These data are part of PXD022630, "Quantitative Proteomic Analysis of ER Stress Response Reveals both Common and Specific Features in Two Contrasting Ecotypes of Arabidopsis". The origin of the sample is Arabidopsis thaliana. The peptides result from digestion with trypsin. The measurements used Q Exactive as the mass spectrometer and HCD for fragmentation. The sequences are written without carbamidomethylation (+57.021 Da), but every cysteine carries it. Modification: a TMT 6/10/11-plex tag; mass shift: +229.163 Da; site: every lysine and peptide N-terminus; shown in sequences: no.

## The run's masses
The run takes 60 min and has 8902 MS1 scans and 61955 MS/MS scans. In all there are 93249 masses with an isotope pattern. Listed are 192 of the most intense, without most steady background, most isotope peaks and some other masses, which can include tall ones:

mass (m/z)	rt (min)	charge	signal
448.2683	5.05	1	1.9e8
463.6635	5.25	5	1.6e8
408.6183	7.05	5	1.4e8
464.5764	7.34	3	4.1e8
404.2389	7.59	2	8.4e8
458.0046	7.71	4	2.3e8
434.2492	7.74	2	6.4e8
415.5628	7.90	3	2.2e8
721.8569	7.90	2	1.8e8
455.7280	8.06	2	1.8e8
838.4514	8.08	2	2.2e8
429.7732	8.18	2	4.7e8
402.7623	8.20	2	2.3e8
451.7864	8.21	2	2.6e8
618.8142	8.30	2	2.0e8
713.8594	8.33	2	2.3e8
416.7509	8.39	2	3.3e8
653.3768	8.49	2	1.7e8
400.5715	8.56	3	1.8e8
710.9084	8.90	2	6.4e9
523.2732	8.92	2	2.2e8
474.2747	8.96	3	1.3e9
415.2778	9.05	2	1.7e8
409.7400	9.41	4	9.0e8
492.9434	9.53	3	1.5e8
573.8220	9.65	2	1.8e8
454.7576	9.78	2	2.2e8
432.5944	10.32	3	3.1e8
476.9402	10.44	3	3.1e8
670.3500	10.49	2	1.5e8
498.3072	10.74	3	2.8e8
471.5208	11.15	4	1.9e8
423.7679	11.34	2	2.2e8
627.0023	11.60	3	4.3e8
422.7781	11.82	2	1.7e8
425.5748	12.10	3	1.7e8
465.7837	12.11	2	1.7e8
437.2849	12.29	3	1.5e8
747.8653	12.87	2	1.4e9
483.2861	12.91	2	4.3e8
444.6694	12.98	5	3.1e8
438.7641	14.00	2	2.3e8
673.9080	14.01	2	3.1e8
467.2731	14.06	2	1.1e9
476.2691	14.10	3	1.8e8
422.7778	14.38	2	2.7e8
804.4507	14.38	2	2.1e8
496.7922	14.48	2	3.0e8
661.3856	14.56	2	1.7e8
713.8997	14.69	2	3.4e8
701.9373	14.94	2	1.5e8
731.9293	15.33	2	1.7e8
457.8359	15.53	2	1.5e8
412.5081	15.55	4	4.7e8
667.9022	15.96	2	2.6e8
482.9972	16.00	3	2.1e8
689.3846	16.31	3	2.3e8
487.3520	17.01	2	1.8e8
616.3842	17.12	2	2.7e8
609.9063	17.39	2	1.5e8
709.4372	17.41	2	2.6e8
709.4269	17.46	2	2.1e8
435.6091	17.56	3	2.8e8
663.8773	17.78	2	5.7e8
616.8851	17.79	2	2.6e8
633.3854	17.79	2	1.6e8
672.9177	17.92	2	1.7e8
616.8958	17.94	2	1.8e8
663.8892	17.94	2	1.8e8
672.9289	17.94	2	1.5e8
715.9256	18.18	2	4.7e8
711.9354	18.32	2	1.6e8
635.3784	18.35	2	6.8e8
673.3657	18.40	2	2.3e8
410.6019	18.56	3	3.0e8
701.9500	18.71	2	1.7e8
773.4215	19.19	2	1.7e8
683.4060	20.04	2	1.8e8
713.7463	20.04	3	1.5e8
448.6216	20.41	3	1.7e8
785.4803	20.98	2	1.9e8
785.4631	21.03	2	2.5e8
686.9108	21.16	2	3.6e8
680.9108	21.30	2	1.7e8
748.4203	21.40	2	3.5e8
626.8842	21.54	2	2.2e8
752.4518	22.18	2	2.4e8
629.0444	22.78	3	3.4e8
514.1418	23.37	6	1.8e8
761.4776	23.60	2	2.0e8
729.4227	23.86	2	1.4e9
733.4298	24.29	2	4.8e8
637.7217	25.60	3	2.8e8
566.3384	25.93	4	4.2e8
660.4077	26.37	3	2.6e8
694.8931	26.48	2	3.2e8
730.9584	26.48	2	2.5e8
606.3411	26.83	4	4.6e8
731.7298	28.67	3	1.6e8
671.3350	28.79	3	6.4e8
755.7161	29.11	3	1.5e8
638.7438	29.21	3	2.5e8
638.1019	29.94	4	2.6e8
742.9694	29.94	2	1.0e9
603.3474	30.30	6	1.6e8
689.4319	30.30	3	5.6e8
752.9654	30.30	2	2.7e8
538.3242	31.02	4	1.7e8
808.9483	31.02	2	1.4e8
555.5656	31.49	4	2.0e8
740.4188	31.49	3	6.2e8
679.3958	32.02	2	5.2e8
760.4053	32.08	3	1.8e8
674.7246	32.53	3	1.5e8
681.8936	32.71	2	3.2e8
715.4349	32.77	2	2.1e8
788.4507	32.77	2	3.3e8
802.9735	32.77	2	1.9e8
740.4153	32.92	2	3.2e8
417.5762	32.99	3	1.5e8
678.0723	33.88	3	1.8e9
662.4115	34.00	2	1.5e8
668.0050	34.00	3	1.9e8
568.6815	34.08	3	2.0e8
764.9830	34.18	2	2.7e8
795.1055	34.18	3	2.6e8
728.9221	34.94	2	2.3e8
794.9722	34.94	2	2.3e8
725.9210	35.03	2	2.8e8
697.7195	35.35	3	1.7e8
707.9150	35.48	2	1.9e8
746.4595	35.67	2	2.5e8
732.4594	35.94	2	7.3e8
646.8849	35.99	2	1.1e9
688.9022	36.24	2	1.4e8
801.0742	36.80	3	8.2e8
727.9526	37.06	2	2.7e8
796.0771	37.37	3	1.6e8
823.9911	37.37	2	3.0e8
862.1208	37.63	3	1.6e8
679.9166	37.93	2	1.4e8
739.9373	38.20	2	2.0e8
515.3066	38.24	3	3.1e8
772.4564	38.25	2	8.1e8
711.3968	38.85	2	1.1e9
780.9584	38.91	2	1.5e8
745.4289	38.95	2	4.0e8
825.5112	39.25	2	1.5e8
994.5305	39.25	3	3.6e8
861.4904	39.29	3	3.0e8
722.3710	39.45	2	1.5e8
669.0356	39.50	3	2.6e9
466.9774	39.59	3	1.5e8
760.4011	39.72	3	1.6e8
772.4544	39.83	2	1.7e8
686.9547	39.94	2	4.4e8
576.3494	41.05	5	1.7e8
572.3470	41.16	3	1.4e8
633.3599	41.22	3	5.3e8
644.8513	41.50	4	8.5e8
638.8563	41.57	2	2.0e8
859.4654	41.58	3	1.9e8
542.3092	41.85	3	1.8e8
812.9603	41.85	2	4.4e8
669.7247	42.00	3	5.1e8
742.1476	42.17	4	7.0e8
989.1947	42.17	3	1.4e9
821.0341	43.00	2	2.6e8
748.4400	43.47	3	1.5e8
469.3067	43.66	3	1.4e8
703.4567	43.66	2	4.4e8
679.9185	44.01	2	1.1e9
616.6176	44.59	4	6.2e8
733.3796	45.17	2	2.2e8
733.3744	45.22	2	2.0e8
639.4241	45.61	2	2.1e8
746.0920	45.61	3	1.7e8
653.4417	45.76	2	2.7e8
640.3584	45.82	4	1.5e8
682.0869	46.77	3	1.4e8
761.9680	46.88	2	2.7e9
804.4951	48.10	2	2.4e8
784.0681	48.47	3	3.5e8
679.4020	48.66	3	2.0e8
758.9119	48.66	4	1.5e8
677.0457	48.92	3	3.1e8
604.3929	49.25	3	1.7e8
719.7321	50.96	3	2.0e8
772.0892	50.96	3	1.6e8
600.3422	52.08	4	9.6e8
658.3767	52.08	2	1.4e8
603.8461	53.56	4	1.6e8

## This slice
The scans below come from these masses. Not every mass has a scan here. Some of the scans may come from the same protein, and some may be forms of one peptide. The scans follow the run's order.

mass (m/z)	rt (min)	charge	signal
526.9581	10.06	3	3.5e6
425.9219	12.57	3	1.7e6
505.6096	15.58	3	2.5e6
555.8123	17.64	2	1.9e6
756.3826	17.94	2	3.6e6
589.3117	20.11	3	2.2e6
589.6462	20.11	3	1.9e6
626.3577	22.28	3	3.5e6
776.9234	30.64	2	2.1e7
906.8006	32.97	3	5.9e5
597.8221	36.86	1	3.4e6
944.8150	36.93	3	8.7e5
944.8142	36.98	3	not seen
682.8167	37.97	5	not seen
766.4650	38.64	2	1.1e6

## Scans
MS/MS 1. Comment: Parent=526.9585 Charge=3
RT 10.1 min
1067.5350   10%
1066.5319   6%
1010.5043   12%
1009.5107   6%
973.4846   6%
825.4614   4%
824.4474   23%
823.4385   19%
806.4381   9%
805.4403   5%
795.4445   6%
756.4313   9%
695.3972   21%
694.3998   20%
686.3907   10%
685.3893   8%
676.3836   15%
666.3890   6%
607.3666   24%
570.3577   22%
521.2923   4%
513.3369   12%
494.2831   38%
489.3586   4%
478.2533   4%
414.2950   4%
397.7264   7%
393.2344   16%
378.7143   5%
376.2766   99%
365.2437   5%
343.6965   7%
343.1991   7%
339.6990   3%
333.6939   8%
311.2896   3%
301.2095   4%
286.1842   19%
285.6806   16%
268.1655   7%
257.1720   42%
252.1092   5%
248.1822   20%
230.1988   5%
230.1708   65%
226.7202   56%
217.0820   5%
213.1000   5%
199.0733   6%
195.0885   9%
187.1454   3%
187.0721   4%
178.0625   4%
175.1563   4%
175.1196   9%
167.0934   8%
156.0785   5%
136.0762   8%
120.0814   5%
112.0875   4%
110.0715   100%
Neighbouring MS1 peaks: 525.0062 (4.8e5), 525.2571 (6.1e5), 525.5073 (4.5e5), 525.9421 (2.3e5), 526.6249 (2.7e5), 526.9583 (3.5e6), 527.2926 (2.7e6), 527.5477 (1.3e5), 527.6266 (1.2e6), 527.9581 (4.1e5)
Fragment matches:
376.2766 → y1 +K
513.3369 → y2 +H
257.1720 → y2^2
570.3577 → y3 +G
285.6806 → y3^2
685.3893 → y4 +D
343.1991 → y4^2
756.4313 → y5 +A
378.7143 → y5^2
393.2344 → b1 +Y
494.2831 → b2 +T
607.3666 → b3 +I
694.3998 → b4 +S
823.4385 → b5 +E
1009.5107 → b7 +AD
1066.5319 → b8 +G
676.3836 → b4-H2O
805.4403 → b5-H2O
365.2437 → a1
795.4445 → a5
167.0934 → GH-CO internal
187.0721 → AD internal
195.0885 → GH internal
199.0733 → SE-H2O internal
217.0820 → SE internal
110.0715 → immonium H
136.0762 → immonium Y
230.1708 → tag ion
First choice: YTISEADGHK (confidence 99%)

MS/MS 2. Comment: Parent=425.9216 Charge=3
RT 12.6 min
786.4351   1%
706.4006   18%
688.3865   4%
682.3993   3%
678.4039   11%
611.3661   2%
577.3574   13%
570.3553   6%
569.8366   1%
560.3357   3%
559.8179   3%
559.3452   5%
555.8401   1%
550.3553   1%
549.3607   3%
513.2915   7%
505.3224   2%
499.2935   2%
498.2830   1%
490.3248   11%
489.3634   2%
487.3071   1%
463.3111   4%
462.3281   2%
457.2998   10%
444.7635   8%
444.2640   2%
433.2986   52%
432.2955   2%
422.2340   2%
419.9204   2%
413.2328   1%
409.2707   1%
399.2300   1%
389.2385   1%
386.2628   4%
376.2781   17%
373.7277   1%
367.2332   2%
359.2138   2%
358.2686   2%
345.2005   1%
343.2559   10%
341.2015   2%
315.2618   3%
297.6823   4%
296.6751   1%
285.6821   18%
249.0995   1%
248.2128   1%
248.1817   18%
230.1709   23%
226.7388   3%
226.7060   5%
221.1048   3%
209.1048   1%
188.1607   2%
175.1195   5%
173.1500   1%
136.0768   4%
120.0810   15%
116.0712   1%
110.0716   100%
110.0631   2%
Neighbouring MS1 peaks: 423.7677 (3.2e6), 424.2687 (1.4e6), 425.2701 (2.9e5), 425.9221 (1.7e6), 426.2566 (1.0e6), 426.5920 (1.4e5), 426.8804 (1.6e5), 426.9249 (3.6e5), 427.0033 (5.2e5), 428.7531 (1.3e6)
Fragment matches:
376.2781 → y1 +K
433.2986 → y2 +G
570.3553 → y3 +H
285.6821 → y3^2
786.4351 → y5 +SE
343.2559 → b1 +L
490.3248 → b2 +F
577.3574 → b3 +S
706.4006 → b4 +E
422.2340 → b5^2 +H
358.2686 → y1-H2O
341.2015 → y4-H2O^2
559.3452 → b3-H2O
688.3865 → b4-H2O
413.2328 → b5-H2O^2
315.2618 → a1
462.3281 → a2
549.3607 → a3
678.4039 → a4
419.9204 → precursor-H2O^3
110.0716 → immonium H
120.0810 → immonium F
230.1709 → tag ion
550.3553 → a3 isotope
First choice: LFSEHGK (confidence 90%)

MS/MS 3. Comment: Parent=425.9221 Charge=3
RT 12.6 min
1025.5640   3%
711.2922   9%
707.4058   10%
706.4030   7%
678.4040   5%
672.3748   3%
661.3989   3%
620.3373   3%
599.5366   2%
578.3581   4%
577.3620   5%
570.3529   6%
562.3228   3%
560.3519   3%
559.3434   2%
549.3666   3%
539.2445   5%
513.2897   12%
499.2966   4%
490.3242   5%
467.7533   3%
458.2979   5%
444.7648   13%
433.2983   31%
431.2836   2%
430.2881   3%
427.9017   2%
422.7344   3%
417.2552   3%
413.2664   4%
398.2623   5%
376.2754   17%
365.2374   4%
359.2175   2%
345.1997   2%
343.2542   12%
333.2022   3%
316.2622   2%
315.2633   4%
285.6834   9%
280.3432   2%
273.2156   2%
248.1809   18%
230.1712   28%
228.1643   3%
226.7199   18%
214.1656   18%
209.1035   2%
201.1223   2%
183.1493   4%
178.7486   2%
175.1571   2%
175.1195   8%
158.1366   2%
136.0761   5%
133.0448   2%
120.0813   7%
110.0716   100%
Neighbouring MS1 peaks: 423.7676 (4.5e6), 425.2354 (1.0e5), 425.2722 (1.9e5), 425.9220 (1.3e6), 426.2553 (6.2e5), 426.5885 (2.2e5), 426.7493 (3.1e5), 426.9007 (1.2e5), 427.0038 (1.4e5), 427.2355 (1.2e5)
The same precursor as scan 2 and at about the same time. Shared peaks include that scan's b1, b2, b3, b4, y1, y2, y3 and y3^2.
Fragment matches:
376.2754 → y1 +K
433.2983 → y2 +G
570.3529 → y3 +H
285.6834 → y3^2
343.2542 → b1 +L
490.3242 → b2 +F
577.3620 → b3 +S
706.4030 → b4 +E
559.3434 → b3-H2O
315.2633 → a1
549.3666 → a3
678.4040 → a4
110.0716 → immonium H
120.0813 → immonium F
230.1712 → tag ion
578.3581 → b3 isotope
First choice: LFSEHGK (confidence 99%)

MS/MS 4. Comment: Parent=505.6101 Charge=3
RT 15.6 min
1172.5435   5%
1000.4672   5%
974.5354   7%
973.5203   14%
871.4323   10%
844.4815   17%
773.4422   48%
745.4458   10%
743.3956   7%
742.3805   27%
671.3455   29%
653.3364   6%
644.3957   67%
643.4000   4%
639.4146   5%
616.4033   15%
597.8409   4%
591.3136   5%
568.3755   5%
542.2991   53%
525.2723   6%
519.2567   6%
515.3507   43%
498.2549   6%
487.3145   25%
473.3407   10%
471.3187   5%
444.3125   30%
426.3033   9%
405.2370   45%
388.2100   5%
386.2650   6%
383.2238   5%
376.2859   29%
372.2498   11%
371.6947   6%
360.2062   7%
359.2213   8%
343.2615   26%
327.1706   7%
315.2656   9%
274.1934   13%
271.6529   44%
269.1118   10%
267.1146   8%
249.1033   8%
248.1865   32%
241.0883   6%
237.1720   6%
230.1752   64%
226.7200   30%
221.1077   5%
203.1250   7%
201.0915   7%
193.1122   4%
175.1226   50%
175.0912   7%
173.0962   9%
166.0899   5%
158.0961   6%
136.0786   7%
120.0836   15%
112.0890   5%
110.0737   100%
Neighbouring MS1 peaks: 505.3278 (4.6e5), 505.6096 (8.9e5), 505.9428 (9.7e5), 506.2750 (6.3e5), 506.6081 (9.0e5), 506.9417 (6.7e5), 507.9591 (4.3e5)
Fragment matches:
175.1226 → y1 +R
274.1934 → y2 +V
405.2370 → y3 +M
203.1250 → y3^2
542.2991 → y4 +H
271.6529 → y4^2
671.3455 → y5 +E
742.3805 → y6 +A
371.6947 → y6^2
871.4323 → y7 +E
1000.4672 → y8 +E
343.2615 → b1 +I
444.3125 → b2 +T
515.3507 → b3 +A
644.3957 → b4 +E
773.4422 → b5 +E
844.4815 → b6 +A
973.5203 → b7 +E
158.0961 → y1-NH3
388.2100 → y3-NH3
525.2723 → y4-NH3
653.3364 → y5-H2O
327.1706 → y5-H2O^2
426.3033 → b2-H2O
315.2656 → a1
616.4033 → a4
745.4458 → a5
173.0962 → TA internal
201.0915 → AE internal
249.1033 → EH-H2O internal
267.1146 → EH internal
269.1118 → HM internal
110.0737 → immonium H
112.0890 → immonium R-NH3
230.1752 → tag ion
743.3956 → y6 isotope
974.5354 → b7 isotope
First choice: ITAEEAEHMVR (confidence 99%)

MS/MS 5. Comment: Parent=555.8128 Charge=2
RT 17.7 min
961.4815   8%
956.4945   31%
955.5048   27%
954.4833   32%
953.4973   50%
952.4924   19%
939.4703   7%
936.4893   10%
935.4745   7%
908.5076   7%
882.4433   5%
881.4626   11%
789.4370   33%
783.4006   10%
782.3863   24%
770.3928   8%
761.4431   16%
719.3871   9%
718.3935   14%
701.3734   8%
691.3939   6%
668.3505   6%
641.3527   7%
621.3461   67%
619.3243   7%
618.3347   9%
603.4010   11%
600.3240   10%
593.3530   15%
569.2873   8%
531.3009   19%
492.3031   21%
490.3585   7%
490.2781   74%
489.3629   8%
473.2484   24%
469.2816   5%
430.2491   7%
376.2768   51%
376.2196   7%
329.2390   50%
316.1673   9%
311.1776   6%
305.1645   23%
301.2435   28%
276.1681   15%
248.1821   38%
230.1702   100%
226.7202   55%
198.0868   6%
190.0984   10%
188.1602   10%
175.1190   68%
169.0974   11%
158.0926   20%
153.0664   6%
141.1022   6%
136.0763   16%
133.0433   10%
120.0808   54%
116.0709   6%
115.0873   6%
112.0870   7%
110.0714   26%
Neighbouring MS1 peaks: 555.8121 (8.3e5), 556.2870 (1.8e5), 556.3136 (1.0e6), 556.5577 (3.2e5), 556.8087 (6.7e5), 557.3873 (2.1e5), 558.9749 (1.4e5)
Fragment matches:
175.1190 → y1 +R
490.2781 → y4 +PAF
619.3243 → y5 +E
782.3863 → y6 +Y
329.2390 → b1 +V
492.3031 → b2 +Y
621.3461 → b3 +E
718.3935 → b4 +P
789.4370 → b5 +A
158.0926 → y1-NH3
305.1645 → y2-NH3
473.2484 → y4-NH3
301.2435 → a1
593.3530 → a3
761.4431 → a5
141.1022 → PA-CO internal
169.0974 → PA internal
316.1673 → PAF internal
112.0870 → immonium R-NH3
120.0808 → immonium F
136.0763 → immonium Y
230.1702 → tag ion
719.3871 → b4 isotope
783.4006 → y6 isotope
First choice: VYEPAFR (confidence 90%)

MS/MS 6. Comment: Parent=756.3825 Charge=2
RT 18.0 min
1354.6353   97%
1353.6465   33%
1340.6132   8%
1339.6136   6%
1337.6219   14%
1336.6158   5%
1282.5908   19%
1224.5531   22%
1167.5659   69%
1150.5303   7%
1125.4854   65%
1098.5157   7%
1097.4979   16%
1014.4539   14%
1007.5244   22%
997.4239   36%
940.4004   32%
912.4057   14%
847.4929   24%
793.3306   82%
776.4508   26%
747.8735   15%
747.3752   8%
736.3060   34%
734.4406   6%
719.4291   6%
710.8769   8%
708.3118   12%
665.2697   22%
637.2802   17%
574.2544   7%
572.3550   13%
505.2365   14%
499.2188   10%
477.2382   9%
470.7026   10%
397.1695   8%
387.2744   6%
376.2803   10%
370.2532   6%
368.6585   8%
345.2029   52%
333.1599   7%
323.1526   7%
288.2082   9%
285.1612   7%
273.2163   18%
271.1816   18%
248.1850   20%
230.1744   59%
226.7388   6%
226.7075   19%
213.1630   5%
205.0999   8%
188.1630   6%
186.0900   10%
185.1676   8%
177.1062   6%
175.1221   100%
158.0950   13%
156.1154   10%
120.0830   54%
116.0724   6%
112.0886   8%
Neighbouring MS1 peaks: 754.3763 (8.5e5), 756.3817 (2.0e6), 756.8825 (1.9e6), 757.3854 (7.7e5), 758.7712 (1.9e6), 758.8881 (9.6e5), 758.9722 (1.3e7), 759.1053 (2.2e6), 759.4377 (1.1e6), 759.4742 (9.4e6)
Fragment matches:
175.1221 → y1 +R
288.2082 → y2 +I
387.2744 → y3 +V
572.3550 → y5 +GQ
719.4291 → y6 +F
776.4508 → y7 +G
847.4929 → y8 +A
1007.5244 → y9 +C
1167.5659 → y10 +C
345.2029 → b1 +D
505.2365 → b2 +C
665.2697 → b3 +C
736.3060 → b4 +A
793.3306 → b5 +G
940.4004 → b6 +F
997.4239 → b7 +G
1125.4854 → b8 +Q
1224.5531 → b9 +V
158.0950 → y1-NH3
271.1816 → y2-NH3
370.2532 → y3-NH3
1150.5303 → y10-NH3
477.2382 → a2
637.2802 → a3
708.3118 → a4
912.4057 → a6
1097.4979 → a8
747.3752 → precursor-H2O^2
747.8735 → precursor-NH3^2
177.1062 → GF-CO internal
185.1676 → VI-CO internal
186.0900 → GQ internal
205.0999 → GF internal
213.1630 → VI internal
285.1612 → GQV internal
333.1599 → FGQ internal
112.0886 → immonium R-NH3
120.0830 → immonium F
230.1744 → tag ion
1098.5157 → a8 isotope
First choice: DCCAGFGQVIR (confidence 99%)

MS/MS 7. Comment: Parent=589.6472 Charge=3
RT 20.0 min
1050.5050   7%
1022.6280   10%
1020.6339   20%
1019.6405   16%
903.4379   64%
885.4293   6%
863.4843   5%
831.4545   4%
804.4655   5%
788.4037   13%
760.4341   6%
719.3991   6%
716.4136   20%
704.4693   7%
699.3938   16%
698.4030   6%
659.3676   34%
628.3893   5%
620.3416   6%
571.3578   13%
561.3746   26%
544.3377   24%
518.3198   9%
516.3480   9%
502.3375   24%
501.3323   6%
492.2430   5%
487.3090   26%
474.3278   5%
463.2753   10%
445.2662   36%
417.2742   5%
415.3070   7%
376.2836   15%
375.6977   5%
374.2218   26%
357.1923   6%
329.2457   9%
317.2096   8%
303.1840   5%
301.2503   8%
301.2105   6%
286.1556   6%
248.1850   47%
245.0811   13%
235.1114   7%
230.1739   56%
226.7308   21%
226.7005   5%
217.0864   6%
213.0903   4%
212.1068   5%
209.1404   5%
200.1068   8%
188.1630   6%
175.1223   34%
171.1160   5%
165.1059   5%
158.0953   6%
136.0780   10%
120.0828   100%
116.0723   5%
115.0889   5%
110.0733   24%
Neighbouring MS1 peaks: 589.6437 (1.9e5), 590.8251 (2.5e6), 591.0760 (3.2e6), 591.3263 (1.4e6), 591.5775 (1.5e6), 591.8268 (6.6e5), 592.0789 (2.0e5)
Fragment matches:
175.1223 → y1 +R
303.1840 → y2 +Q
374.2218 → y3 +A
487.3090 → y4 +I
716.4136 → y6 +QT
863.4843 → y7 +F
317.2096 → b1 +S
445.2662 → b2 +Q
544.3377 → b3 +V
659.3676 → b4 +D
788.4037 → b5 +E
903.4379 → b6 +D
1050.5050 → b7 +F
158.0953 → y1-NH3
286.1556 → y2-NH3
357.1923 → y3-NH3
698.4030 → y6-H2O
699.3938 → y6-NH3
885.4293 → b6-H2O
417.2742 → a2
516.3480 → a3
200.1068 → AQ internal
217.0864 → DE-CO internal
245.0811 → DE internal
120.0828 → immonium F
230.1739 → tag ion
First choice: SQVDEDFQTIAQR via the M+1 peak (confidence 99%)

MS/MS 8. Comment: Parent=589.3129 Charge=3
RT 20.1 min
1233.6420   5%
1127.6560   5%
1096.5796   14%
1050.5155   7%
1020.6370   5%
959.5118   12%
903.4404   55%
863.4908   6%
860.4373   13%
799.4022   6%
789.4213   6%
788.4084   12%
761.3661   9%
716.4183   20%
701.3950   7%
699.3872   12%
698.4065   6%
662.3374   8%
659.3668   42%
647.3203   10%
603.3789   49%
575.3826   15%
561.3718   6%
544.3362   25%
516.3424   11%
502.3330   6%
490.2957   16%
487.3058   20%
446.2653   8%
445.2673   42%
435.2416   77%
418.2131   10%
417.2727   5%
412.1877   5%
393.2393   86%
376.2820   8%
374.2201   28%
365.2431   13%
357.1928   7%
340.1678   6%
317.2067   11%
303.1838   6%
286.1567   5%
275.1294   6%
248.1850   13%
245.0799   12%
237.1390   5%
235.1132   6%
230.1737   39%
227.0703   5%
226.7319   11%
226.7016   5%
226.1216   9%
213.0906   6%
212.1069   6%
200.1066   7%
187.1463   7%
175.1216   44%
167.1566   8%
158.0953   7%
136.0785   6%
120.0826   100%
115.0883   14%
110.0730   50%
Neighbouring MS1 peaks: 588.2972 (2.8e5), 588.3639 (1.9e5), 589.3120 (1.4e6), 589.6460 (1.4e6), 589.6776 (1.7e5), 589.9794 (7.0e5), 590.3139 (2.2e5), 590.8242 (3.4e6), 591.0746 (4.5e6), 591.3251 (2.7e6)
Fragment matches:
175.1216 → y1 +R
303.1838 → y2 +Q
374.2201 → y3 +A
487.3058 → y4 +I
716.4183 → y6 +QT
863.4908 → y7 +F
317.2067 → b1 +S
445.2673 → b2 +Q
544.3362 → b3 +V
659.3668 → b4 +D
788.4084 → b5 +E
903.4404 → b6 +D
1050.5155 → b7 +F
158.0953 → y1-NH3
286.1567 → y2-NH3
357.1928 → y3-NH3
698.4065 → y6-H2O
699.3872 → y6-NH3
417.2727 → a2
516.3424 → a3
200.1066 → AQ internal
227.0703 → DE-H2O internal
245.0799 → DE internal
120.0826 → immonium F
230.1737 → tag ion
446.2653 → b2 isotope
789.4213 → b5 isotope
First choice: SQVDEDFQTIAQR (confidence 99%)

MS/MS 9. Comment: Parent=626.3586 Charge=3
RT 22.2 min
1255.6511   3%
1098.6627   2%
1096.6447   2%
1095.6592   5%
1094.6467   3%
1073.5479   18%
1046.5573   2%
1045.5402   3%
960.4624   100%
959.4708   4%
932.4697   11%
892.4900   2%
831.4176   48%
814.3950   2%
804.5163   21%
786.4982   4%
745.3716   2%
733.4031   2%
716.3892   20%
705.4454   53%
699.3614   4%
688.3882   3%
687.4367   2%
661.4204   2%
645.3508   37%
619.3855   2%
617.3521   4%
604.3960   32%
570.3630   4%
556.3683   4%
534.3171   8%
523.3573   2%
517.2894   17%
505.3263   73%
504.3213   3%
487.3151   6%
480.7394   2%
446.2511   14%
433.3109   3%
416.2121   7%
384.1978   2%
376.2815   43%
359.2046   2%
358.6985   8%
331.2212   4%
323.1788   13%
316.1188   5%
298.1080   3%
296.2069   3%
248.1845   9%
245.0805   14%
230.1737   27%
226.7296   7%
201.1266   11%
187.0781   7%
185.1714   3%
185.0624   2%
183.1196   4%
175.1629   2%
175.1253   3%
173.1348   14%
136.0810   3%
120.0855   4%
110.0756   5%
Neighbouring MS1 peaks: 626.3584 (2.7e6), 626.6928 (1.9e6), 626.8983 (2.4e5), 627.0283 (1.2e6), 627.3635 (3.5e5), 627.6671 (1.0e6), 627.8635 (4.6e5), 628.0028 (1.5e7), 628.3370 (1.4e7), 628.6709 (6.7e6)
Fragment matches:
376.2815 → y1 +K
505.3263 → y2 +E
604.3960 → y3 +V
705.4454 → y4 +T
804.5163 → y5 +V
331.2212 → b1 +T
446.2511 → b2 +D
517.2894 → b3 +A
645.3508 → b4 +Q
716.3892 → b5 +A
831.4176 → b6 +D
960.4624 → b7 +E
1073.5479 → b8 +I
487.3151 → y2-H2O
687.4367 → y4-H2O
786.4982 → y5-H2O
699.3614 → b5-NH3
814.3950 → b6-NH3
1255.6511 → b10-H2O
617.3521 → a4
688.3882 → a5
932.4697 → a7
1045.5402 → a8
173.1348 → VT-CO internal
183.1196 → VT-H2O internal
187.0781 → DA internal
201.1266 → VT internal
245.0805 → DE internal
298.1080 → ADE-H2O internal
316.1188 → ADE internal
230.1737 → tag ion
1046.5573 → a8 isotope
First choice: TDAQADEIVTVEK (confidence 99%)

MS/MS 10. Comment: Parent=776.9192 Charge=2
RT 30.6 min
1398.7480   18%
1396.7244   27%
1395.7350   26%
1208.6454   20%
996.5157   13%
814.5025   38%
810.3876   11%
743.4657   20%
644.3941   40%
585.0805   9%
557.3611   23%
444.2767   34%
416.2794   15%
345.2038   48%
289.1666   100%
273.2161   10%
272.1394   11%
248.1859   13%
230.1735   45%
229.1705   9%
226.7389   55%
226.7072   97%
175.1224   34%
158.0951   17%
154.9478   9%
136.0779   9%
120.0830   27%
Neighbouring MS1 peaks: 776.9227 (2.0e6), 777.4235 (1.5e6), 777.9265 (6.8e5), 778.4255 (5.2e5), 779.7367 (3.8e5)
Fragment matches:
175.1224 → y1 +R
289.1666 → y2 +N
810.3876 → y7
1208.6454 → y11
345.2038 → b1 +D
444.2767 → b2 +V
557.3611 → b3 +L
644.3941 → b4 +S
743.4657 → b5 +V
814.5025 → b6 +A
158.0951 → y1-NH3
272.1394 → y2-NH3
416.2794 → a2
120.0830 → immonium F
230.1735 → tag ion
First choice: DVLSVAFSTDNR (confidence 99%)

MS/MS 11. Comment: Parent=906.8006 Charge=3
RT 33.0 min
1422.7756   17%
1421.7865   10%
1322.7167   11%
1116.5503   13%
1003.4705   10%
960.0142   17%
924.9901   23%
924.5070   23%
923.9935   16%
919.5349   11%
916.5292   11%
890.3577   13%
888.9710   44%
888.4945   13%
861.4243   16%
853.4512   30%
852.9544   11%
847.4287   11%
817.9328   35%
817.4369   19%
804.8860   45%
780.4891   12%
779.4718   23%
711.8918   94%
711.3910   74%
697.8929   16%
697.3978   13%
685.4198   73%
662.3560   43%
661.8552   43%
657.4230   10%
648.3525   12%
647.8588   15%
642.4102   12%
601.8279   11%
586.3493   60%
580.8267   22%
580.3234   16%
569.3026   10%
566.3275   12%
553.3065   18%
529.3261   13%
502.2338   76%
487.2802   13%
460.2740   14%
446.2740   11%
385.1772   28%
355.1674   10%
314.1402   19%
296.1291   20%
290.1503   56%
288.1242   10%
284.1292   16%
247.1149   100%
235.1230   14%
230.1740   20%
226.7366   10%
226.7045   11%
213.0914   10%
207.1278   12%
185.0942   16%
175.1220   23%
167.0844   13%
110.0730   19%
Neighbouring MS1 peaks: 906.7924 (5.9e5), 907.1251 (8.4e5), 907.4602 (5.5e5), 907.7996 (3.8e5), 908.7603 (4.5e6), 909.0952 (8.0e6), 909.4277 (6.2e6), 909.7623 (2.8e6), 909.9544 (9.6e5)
Fragment matches:
247.1149 → y2 +PM
529.3261 → b3 +AVE
642.4102 → b4 +I
779.4718 → b5 +H
916.5292 → b6 +H
487.2802 → b7^2 +G
580.3234 → b8^2 +W
1322.7167 → b9 +Y
661.8552 → b9^2
1421.7865 → b10 +V
711.3910 → b10^2
817.4369 → b12^2 +PD
852.9544 → b13^2 +A
923.9935 → b15^2 +AA
284.1292 → PDA internal
288.1242 → SEA internal
296.1291 → PSE-H2O internal
314.1402 → PSE internal
355.1674 → PDAA internal
385.1772 → APSE internal
110.0730 → immonium H
230.1740 → tag ion
580.8267 → b8^2 isotope
662.3560 → b9^2 isotope
711.8918 → b10^2 isotope
817.9328 → b12^2 isotope
924.5070 → b15^2 isotope
1422.7756 → b10 isotope
First choice: AVEIHHGWYVPDAAAAAPSEAVPM (confidence 99%)

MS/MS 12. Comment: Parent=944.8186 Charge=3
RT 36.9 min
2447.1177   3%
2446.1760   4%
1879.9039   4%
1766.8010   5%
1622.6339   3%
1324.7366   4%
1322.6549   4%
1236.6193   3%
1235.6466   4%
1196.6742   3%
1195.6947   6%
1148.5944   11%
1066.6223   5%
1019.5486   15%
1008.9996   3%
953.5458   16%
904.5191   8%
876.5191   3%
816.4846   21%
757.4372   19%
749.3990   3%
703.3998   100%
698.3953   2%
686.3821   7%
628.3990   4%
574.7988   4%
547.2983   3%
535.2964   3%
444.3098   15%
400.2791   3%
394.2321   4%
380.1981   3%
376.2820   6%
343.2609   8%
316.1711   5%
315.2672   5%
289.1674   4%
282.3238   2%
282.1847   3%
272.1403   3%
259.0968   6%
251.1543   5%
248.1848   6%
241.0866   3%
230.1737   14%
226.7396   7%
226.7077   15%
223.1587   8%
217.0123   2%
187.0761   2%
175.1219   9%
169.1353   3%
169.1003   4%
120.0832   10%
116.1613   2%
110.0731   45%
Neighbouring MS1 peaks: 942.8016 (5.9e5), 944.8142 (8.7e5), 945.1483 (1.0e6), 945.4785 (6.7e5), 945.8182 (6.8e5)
Fragment matches:
175.1219 → y1 +R
289.1674 → y2 +N
535.2964 → y4 +FV
703.3998 → y6 +PA
816.4846 → y7 +I
953.5458 → y8 +H
1066.6223 → y9 +L
1195.6947 → y10 +E
1324.7366 → y11 +E
343.2609 → b1 +L
444.3098 → b2 +T
628.3990 → b4 +PS
757.4372 → b5 +E
904.5191 → b6 +F
1019.5486 → b7 +D
1148.5944 → b8 +E
1235.6466 → b9 +S
1322.6549 → b10 +S
1766.8010 → b14
1879.9039 → b15 +L
1008.9996 → b16^2 +H
272.1403 → y2-NH3
686.3821 → y6-NH3
1236.6193 → y22-H2O^2
315.2672 → a1
876.5191 → a6
169.1003 → PA internal
187.0761 → GE internal
223.1587 → LH-CO internal
241.0866 → EE-H2O internal
251.1543 → LH internal
259.0968 → EE internal
282.1847 → IPA internal
316.1711 → PAF internal
380.1981 → ELH internal
110.0731 → immonium H
120.0832 → immonium F
230.1737 → tag ion
First choice: LTPSEFDESSGEEELHIPAFVNR (confidence 99%)

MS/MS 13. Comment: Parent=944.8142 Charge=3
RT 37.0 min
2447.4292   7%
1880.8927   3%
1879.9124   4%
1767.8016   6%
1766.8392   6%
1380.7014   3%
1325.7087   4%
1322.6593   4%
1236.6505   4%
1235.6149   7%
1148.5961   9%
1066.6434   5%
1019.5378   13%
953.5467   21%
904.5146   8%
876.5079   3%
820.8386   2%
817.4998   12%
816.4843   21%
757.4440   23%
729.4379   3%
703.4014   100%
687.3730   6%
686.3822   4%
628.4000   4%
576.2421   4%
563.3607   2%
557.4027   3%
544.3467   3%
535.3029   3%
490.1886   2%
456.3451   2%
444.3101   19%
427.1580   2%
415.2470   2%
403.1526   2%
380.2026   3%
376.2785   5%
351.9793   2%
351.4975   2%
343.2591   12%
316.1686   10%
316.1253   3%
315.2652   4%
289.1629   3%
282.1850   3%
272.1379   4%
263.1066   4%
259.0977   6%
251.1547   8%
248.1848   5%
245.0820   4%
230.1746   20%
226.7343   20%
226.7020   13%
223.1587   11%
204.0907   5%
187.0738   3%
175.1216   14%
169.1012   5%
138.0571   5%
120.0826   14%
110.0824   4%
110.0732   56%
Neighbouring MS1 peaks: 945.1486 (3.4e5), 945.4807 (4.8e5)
Same precursor as scan 12 and at about the same time. Recurring here: scan 12's b15, y1, y2, y4, y6, y7, y8 and y9.
Fragment matches:
175.1216 → y1 +R
289.1629 → y2 +N
535.3029 → y4 +FV
703.4014 → y6 +PA
816.4843 → y7 +I
953.5467 → y8 +H
1066.6434 → y9 +L
343.2591 → b1 +L
444.3101 → b2 +T
628.4000 → b4 +PS
757.4440 → b5 +E
904.5146 → b6 +F
1019.5378 → b7 +D
1148.5961 → b8 +E
1235.6149 → b9 +S
1322.6593 → b10 +S
1766.8392 → b14
1879.9124 → b15 +L
272.1379 → y2-NH3
686.3822 → y6-NH3
315.2652 → a1
729.4379 → a5
876.5079 → a6
169.1012 → PA internal
187.0738 → GE internal
223.1587 → LH-CO internal
245.0820 → DE internal
251.1547 → LH internal
259.0977 → EE internal
263.1066 → FD internal
282.1850 → IPA internal
316.1253 → GEE internal
316.1686 → PAF internal
380.2026 → ELH internal
403.1526 → SGEE internal
415.2470 → PAFV internal
576.2421 → PSEFD internal
110.0732 → immonium H
120.0826 → immonium F
230.1746 → tag ion
817.4998 → y7 isotope
1880.8927 → b15 isotope
First choice: LTPSEFDESSGEEELHIPAFVNR (confidence 99%)

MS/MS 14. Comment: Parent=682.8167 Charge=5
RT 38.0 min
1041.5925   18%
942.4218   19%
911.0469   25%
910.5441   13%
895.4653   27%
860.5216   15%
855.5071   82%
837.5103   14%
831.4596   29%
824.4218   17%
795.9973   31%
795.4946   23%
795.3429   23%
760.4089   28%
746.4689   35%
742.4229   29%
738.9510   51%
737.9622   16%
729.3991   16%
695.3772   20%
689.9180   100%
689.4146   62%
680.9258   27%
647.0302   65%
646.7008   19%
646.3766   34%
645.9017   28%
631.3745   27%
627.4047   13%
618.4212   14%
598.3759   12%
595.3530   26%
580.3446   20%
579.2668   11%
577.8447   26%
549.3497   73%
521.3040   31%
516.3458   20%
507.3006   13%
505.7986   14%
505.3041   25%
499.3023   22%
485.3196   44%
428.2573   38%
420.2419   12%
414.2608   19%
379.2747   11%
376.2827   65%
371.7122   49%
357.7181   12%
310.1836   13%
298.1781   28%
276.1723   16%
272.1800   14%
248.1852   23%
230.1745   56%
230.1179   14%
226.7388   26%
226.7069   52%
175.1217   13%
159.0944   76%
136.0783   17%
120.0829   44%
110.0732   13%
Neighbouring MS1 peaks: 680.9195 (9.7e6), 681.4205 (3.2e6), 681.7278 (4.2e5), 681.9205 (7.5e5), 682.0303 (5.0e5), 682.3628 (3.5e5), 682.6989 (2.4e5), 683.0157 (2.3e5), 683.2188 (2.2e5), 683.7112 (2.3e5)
Fragment matches:
376.2827 → y1 +K
618.4212 → y3 +IE
645.9017 → y7^2
689.4146 → y8^2 +S
738.9510 → y9^2 +V
795.4946 → y10^2 +L
910.5441 → y12^2 +TE
379.2747 → b3^2 +AVK
485.3196 → b5^2 +PD
549.3497 → b6^2 +Q
689.9180 → b9^2 +PPS
746.4689 → b10^2 +I
795.9973 → b11^2 +V
911.0469 → b13^2 +TE
680.9258 → b9-H2O^2
737.9622 → b10-NH3^2
837.5103 → b12-H2O^2
298.1781 → PSI internal
595.3530 → PPSIVT internal
631.3745 → SGKE internal
230.1745 → tag ion
First choice: AVKPDQPPSIVTELVSGKEEIEK (confidence 99%)

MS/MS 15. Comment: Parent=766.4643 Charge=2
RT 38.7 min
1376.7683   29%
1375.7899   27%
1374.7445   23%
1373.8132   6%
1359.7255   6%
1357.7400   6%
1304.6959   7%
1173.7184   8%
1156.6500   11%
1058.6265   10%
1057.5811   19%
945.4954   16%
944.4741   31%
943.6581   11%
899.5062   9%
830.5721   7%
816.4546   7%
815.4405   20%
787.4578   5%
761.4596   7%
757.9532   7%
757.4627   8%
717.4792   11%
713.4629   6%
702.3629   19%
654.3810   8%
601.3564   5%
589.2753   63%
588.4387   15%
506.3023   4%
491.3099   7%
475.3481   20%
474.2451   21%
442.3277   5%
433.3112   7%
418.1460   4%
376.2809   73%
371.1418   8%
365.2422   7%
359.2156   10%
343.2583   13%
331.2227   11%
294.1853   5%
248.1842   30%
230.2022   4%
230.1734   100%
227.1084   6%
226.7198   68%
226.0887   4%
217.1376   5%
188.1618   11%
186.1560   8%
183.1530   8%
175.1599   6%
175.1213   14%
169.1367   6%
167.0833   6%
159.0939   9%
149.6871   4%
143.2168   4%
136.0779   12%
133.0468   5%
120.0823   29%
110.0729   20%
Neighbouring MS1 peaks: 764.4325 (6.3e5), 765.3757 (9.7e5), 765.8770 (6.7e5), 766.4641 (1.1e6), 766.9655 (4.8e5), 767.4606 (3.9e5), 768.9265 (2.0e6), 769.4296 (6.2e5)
Fragment matches:
376.2809 → y1 +K
475.3481 → y2 +V
588.4387 → y3 +L
717.4792 → y4 +E
830.5721 → y5 +L
943.6581 → y6 +I
1173.7184 → y8 +DD
359.2156 → b1 +E
474.2451 → b2 +D
589.2753 → b3 +D
702.3629 → b4 +I
815.4405 → b5 +L
944.4741 → b6 +E
1057.5811 → b7 +L
1156.6500 → b8 +V
331.2227 → a1
787.4578 → a5
757.4627 → precursor-H2O^2
757.9532 → precursor-NH3^2
230.1734 → tag ion
816.4546 → b5 isotope
First choice: EDDILELVK (confidence 99%)

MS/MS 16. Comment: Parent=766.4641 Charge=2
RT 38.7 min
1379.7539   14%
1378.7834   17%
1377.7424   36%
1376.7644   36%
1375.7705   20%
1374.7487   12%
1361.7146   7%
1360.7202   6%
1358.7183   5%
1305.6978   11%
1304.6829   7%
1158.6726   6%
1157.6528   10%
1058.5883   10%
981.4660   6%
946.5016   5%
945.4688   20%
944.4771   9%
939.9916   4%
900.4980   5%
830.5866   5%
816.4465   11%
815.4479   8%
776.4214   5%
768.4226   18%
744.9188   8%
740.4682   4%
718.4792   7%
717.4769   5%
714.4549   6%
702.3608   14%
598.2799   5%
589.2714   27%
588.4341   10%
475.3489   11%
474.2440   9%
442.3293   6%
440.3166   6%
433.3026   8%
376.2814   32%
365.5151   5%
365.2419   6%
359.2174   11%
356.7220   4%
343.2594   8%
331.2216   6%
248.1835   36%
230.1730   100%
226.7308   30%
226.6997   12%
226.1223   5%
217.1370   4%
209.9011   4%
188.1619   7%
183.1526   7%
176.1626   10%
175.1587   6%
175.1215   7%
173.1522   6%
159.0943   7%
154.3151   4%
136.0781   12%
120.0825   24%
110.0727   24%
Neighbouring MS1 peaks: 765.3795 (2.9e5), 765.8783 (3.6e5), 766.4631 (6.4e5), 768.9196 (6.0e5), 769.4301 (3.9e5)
The same precursor as scan 15 and at about the same time. Recurring here: scan 15's b3, b4, b5, b6, y1, y2, y3 and y4.
Fragment matches:
376.2814 → y1 +K
475.3489 → y2 +V
588.4341 → y3 +L
717.4769 → y4 +E
359.2174 → b1 +E
474.2440 → b2 +D
589.2714 → b3 +D
702.3608 → b4 +I
815.4479 → b5 +L
944.4771 → b6 +E
331.2216 → a1
230.1730 → tag ion
First choice: EDDILELVK (confidence 99%)

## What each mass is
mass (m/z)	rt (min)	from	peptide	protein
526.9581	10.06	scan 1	YTISEADGHK	RACK1B
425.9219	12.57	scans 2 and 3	LFSEHGK	CP31A (or a close relative)
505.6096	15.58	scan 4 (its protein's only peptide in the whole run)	ITAEEAEHMVR	CML9 (rests on one peptide)
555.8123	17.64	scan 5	VYEPAFR	CP31A
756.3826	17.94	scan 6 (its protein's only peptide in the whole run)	DCCAGFGQVIR	LTPG6 (rests on one peptide)
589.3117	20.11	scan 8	SQVDEDFQTIAQR	PURU1
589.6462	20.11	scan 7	SQVDEDFQTIAQR via the M+1 peak	PURU1
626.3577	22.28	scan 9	TDAQADEIVTVEK	RPS20
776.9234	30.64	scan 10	DVLSVAFSTDNR	RACK1B (or a close relative)
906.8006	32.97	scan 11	AVEIHHGWYVPDAAAAAPSEAVPM	RPS20
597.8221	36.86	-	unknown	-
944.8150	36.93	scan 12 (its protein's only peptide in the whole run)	LTPSEFDESSGEEELHIPAFVNR	UGT71C5 (rests on one peptide)
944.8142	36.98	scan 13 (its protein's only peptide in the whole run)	LTPSEFDESSGEEELHIPAFVNR	UGT71C5 (rests on one peptide)
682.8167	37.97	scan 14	AVKPDQPPSIVTELVSGKEEIEK	hypothetical protein (A0A7G2DUH3)
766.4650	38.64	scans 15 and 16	EDDILELVK	PURU1

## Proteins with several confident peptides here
- Scans 1 and 10: 2 peptides of Small ribosomal subunit protein RACK1y (RACK1B, Q9C4Z6). These scans cover residues 107-118 and 140-149 of its 326 residues. 1 of the peptides could also come from a close relative.
- Scans 2, 3 and 5: 2 peptides of 31 kDa ribonucleoprotein, chloroplastic (CP31A, Q04836). These scans cover residues 239-245 and 263-269 of its 329 residues. 1 of the peptides could also come from a close relative.
- Scans 7, 8, 15 and 16: 2 peptides of Formyltetrahydrofolate deformylase 1, mitochondrial (PURU1, Q93YQ3). These scans cover residues 97-109 and 193-201 of its 323 residues.
- Scans 9 and 11: 2 peptides of Small ribosomal subunit protein bS20c (RPS20, Q9ASV6). These scans cover residues 129-141 and 177-200 of its 202 residues.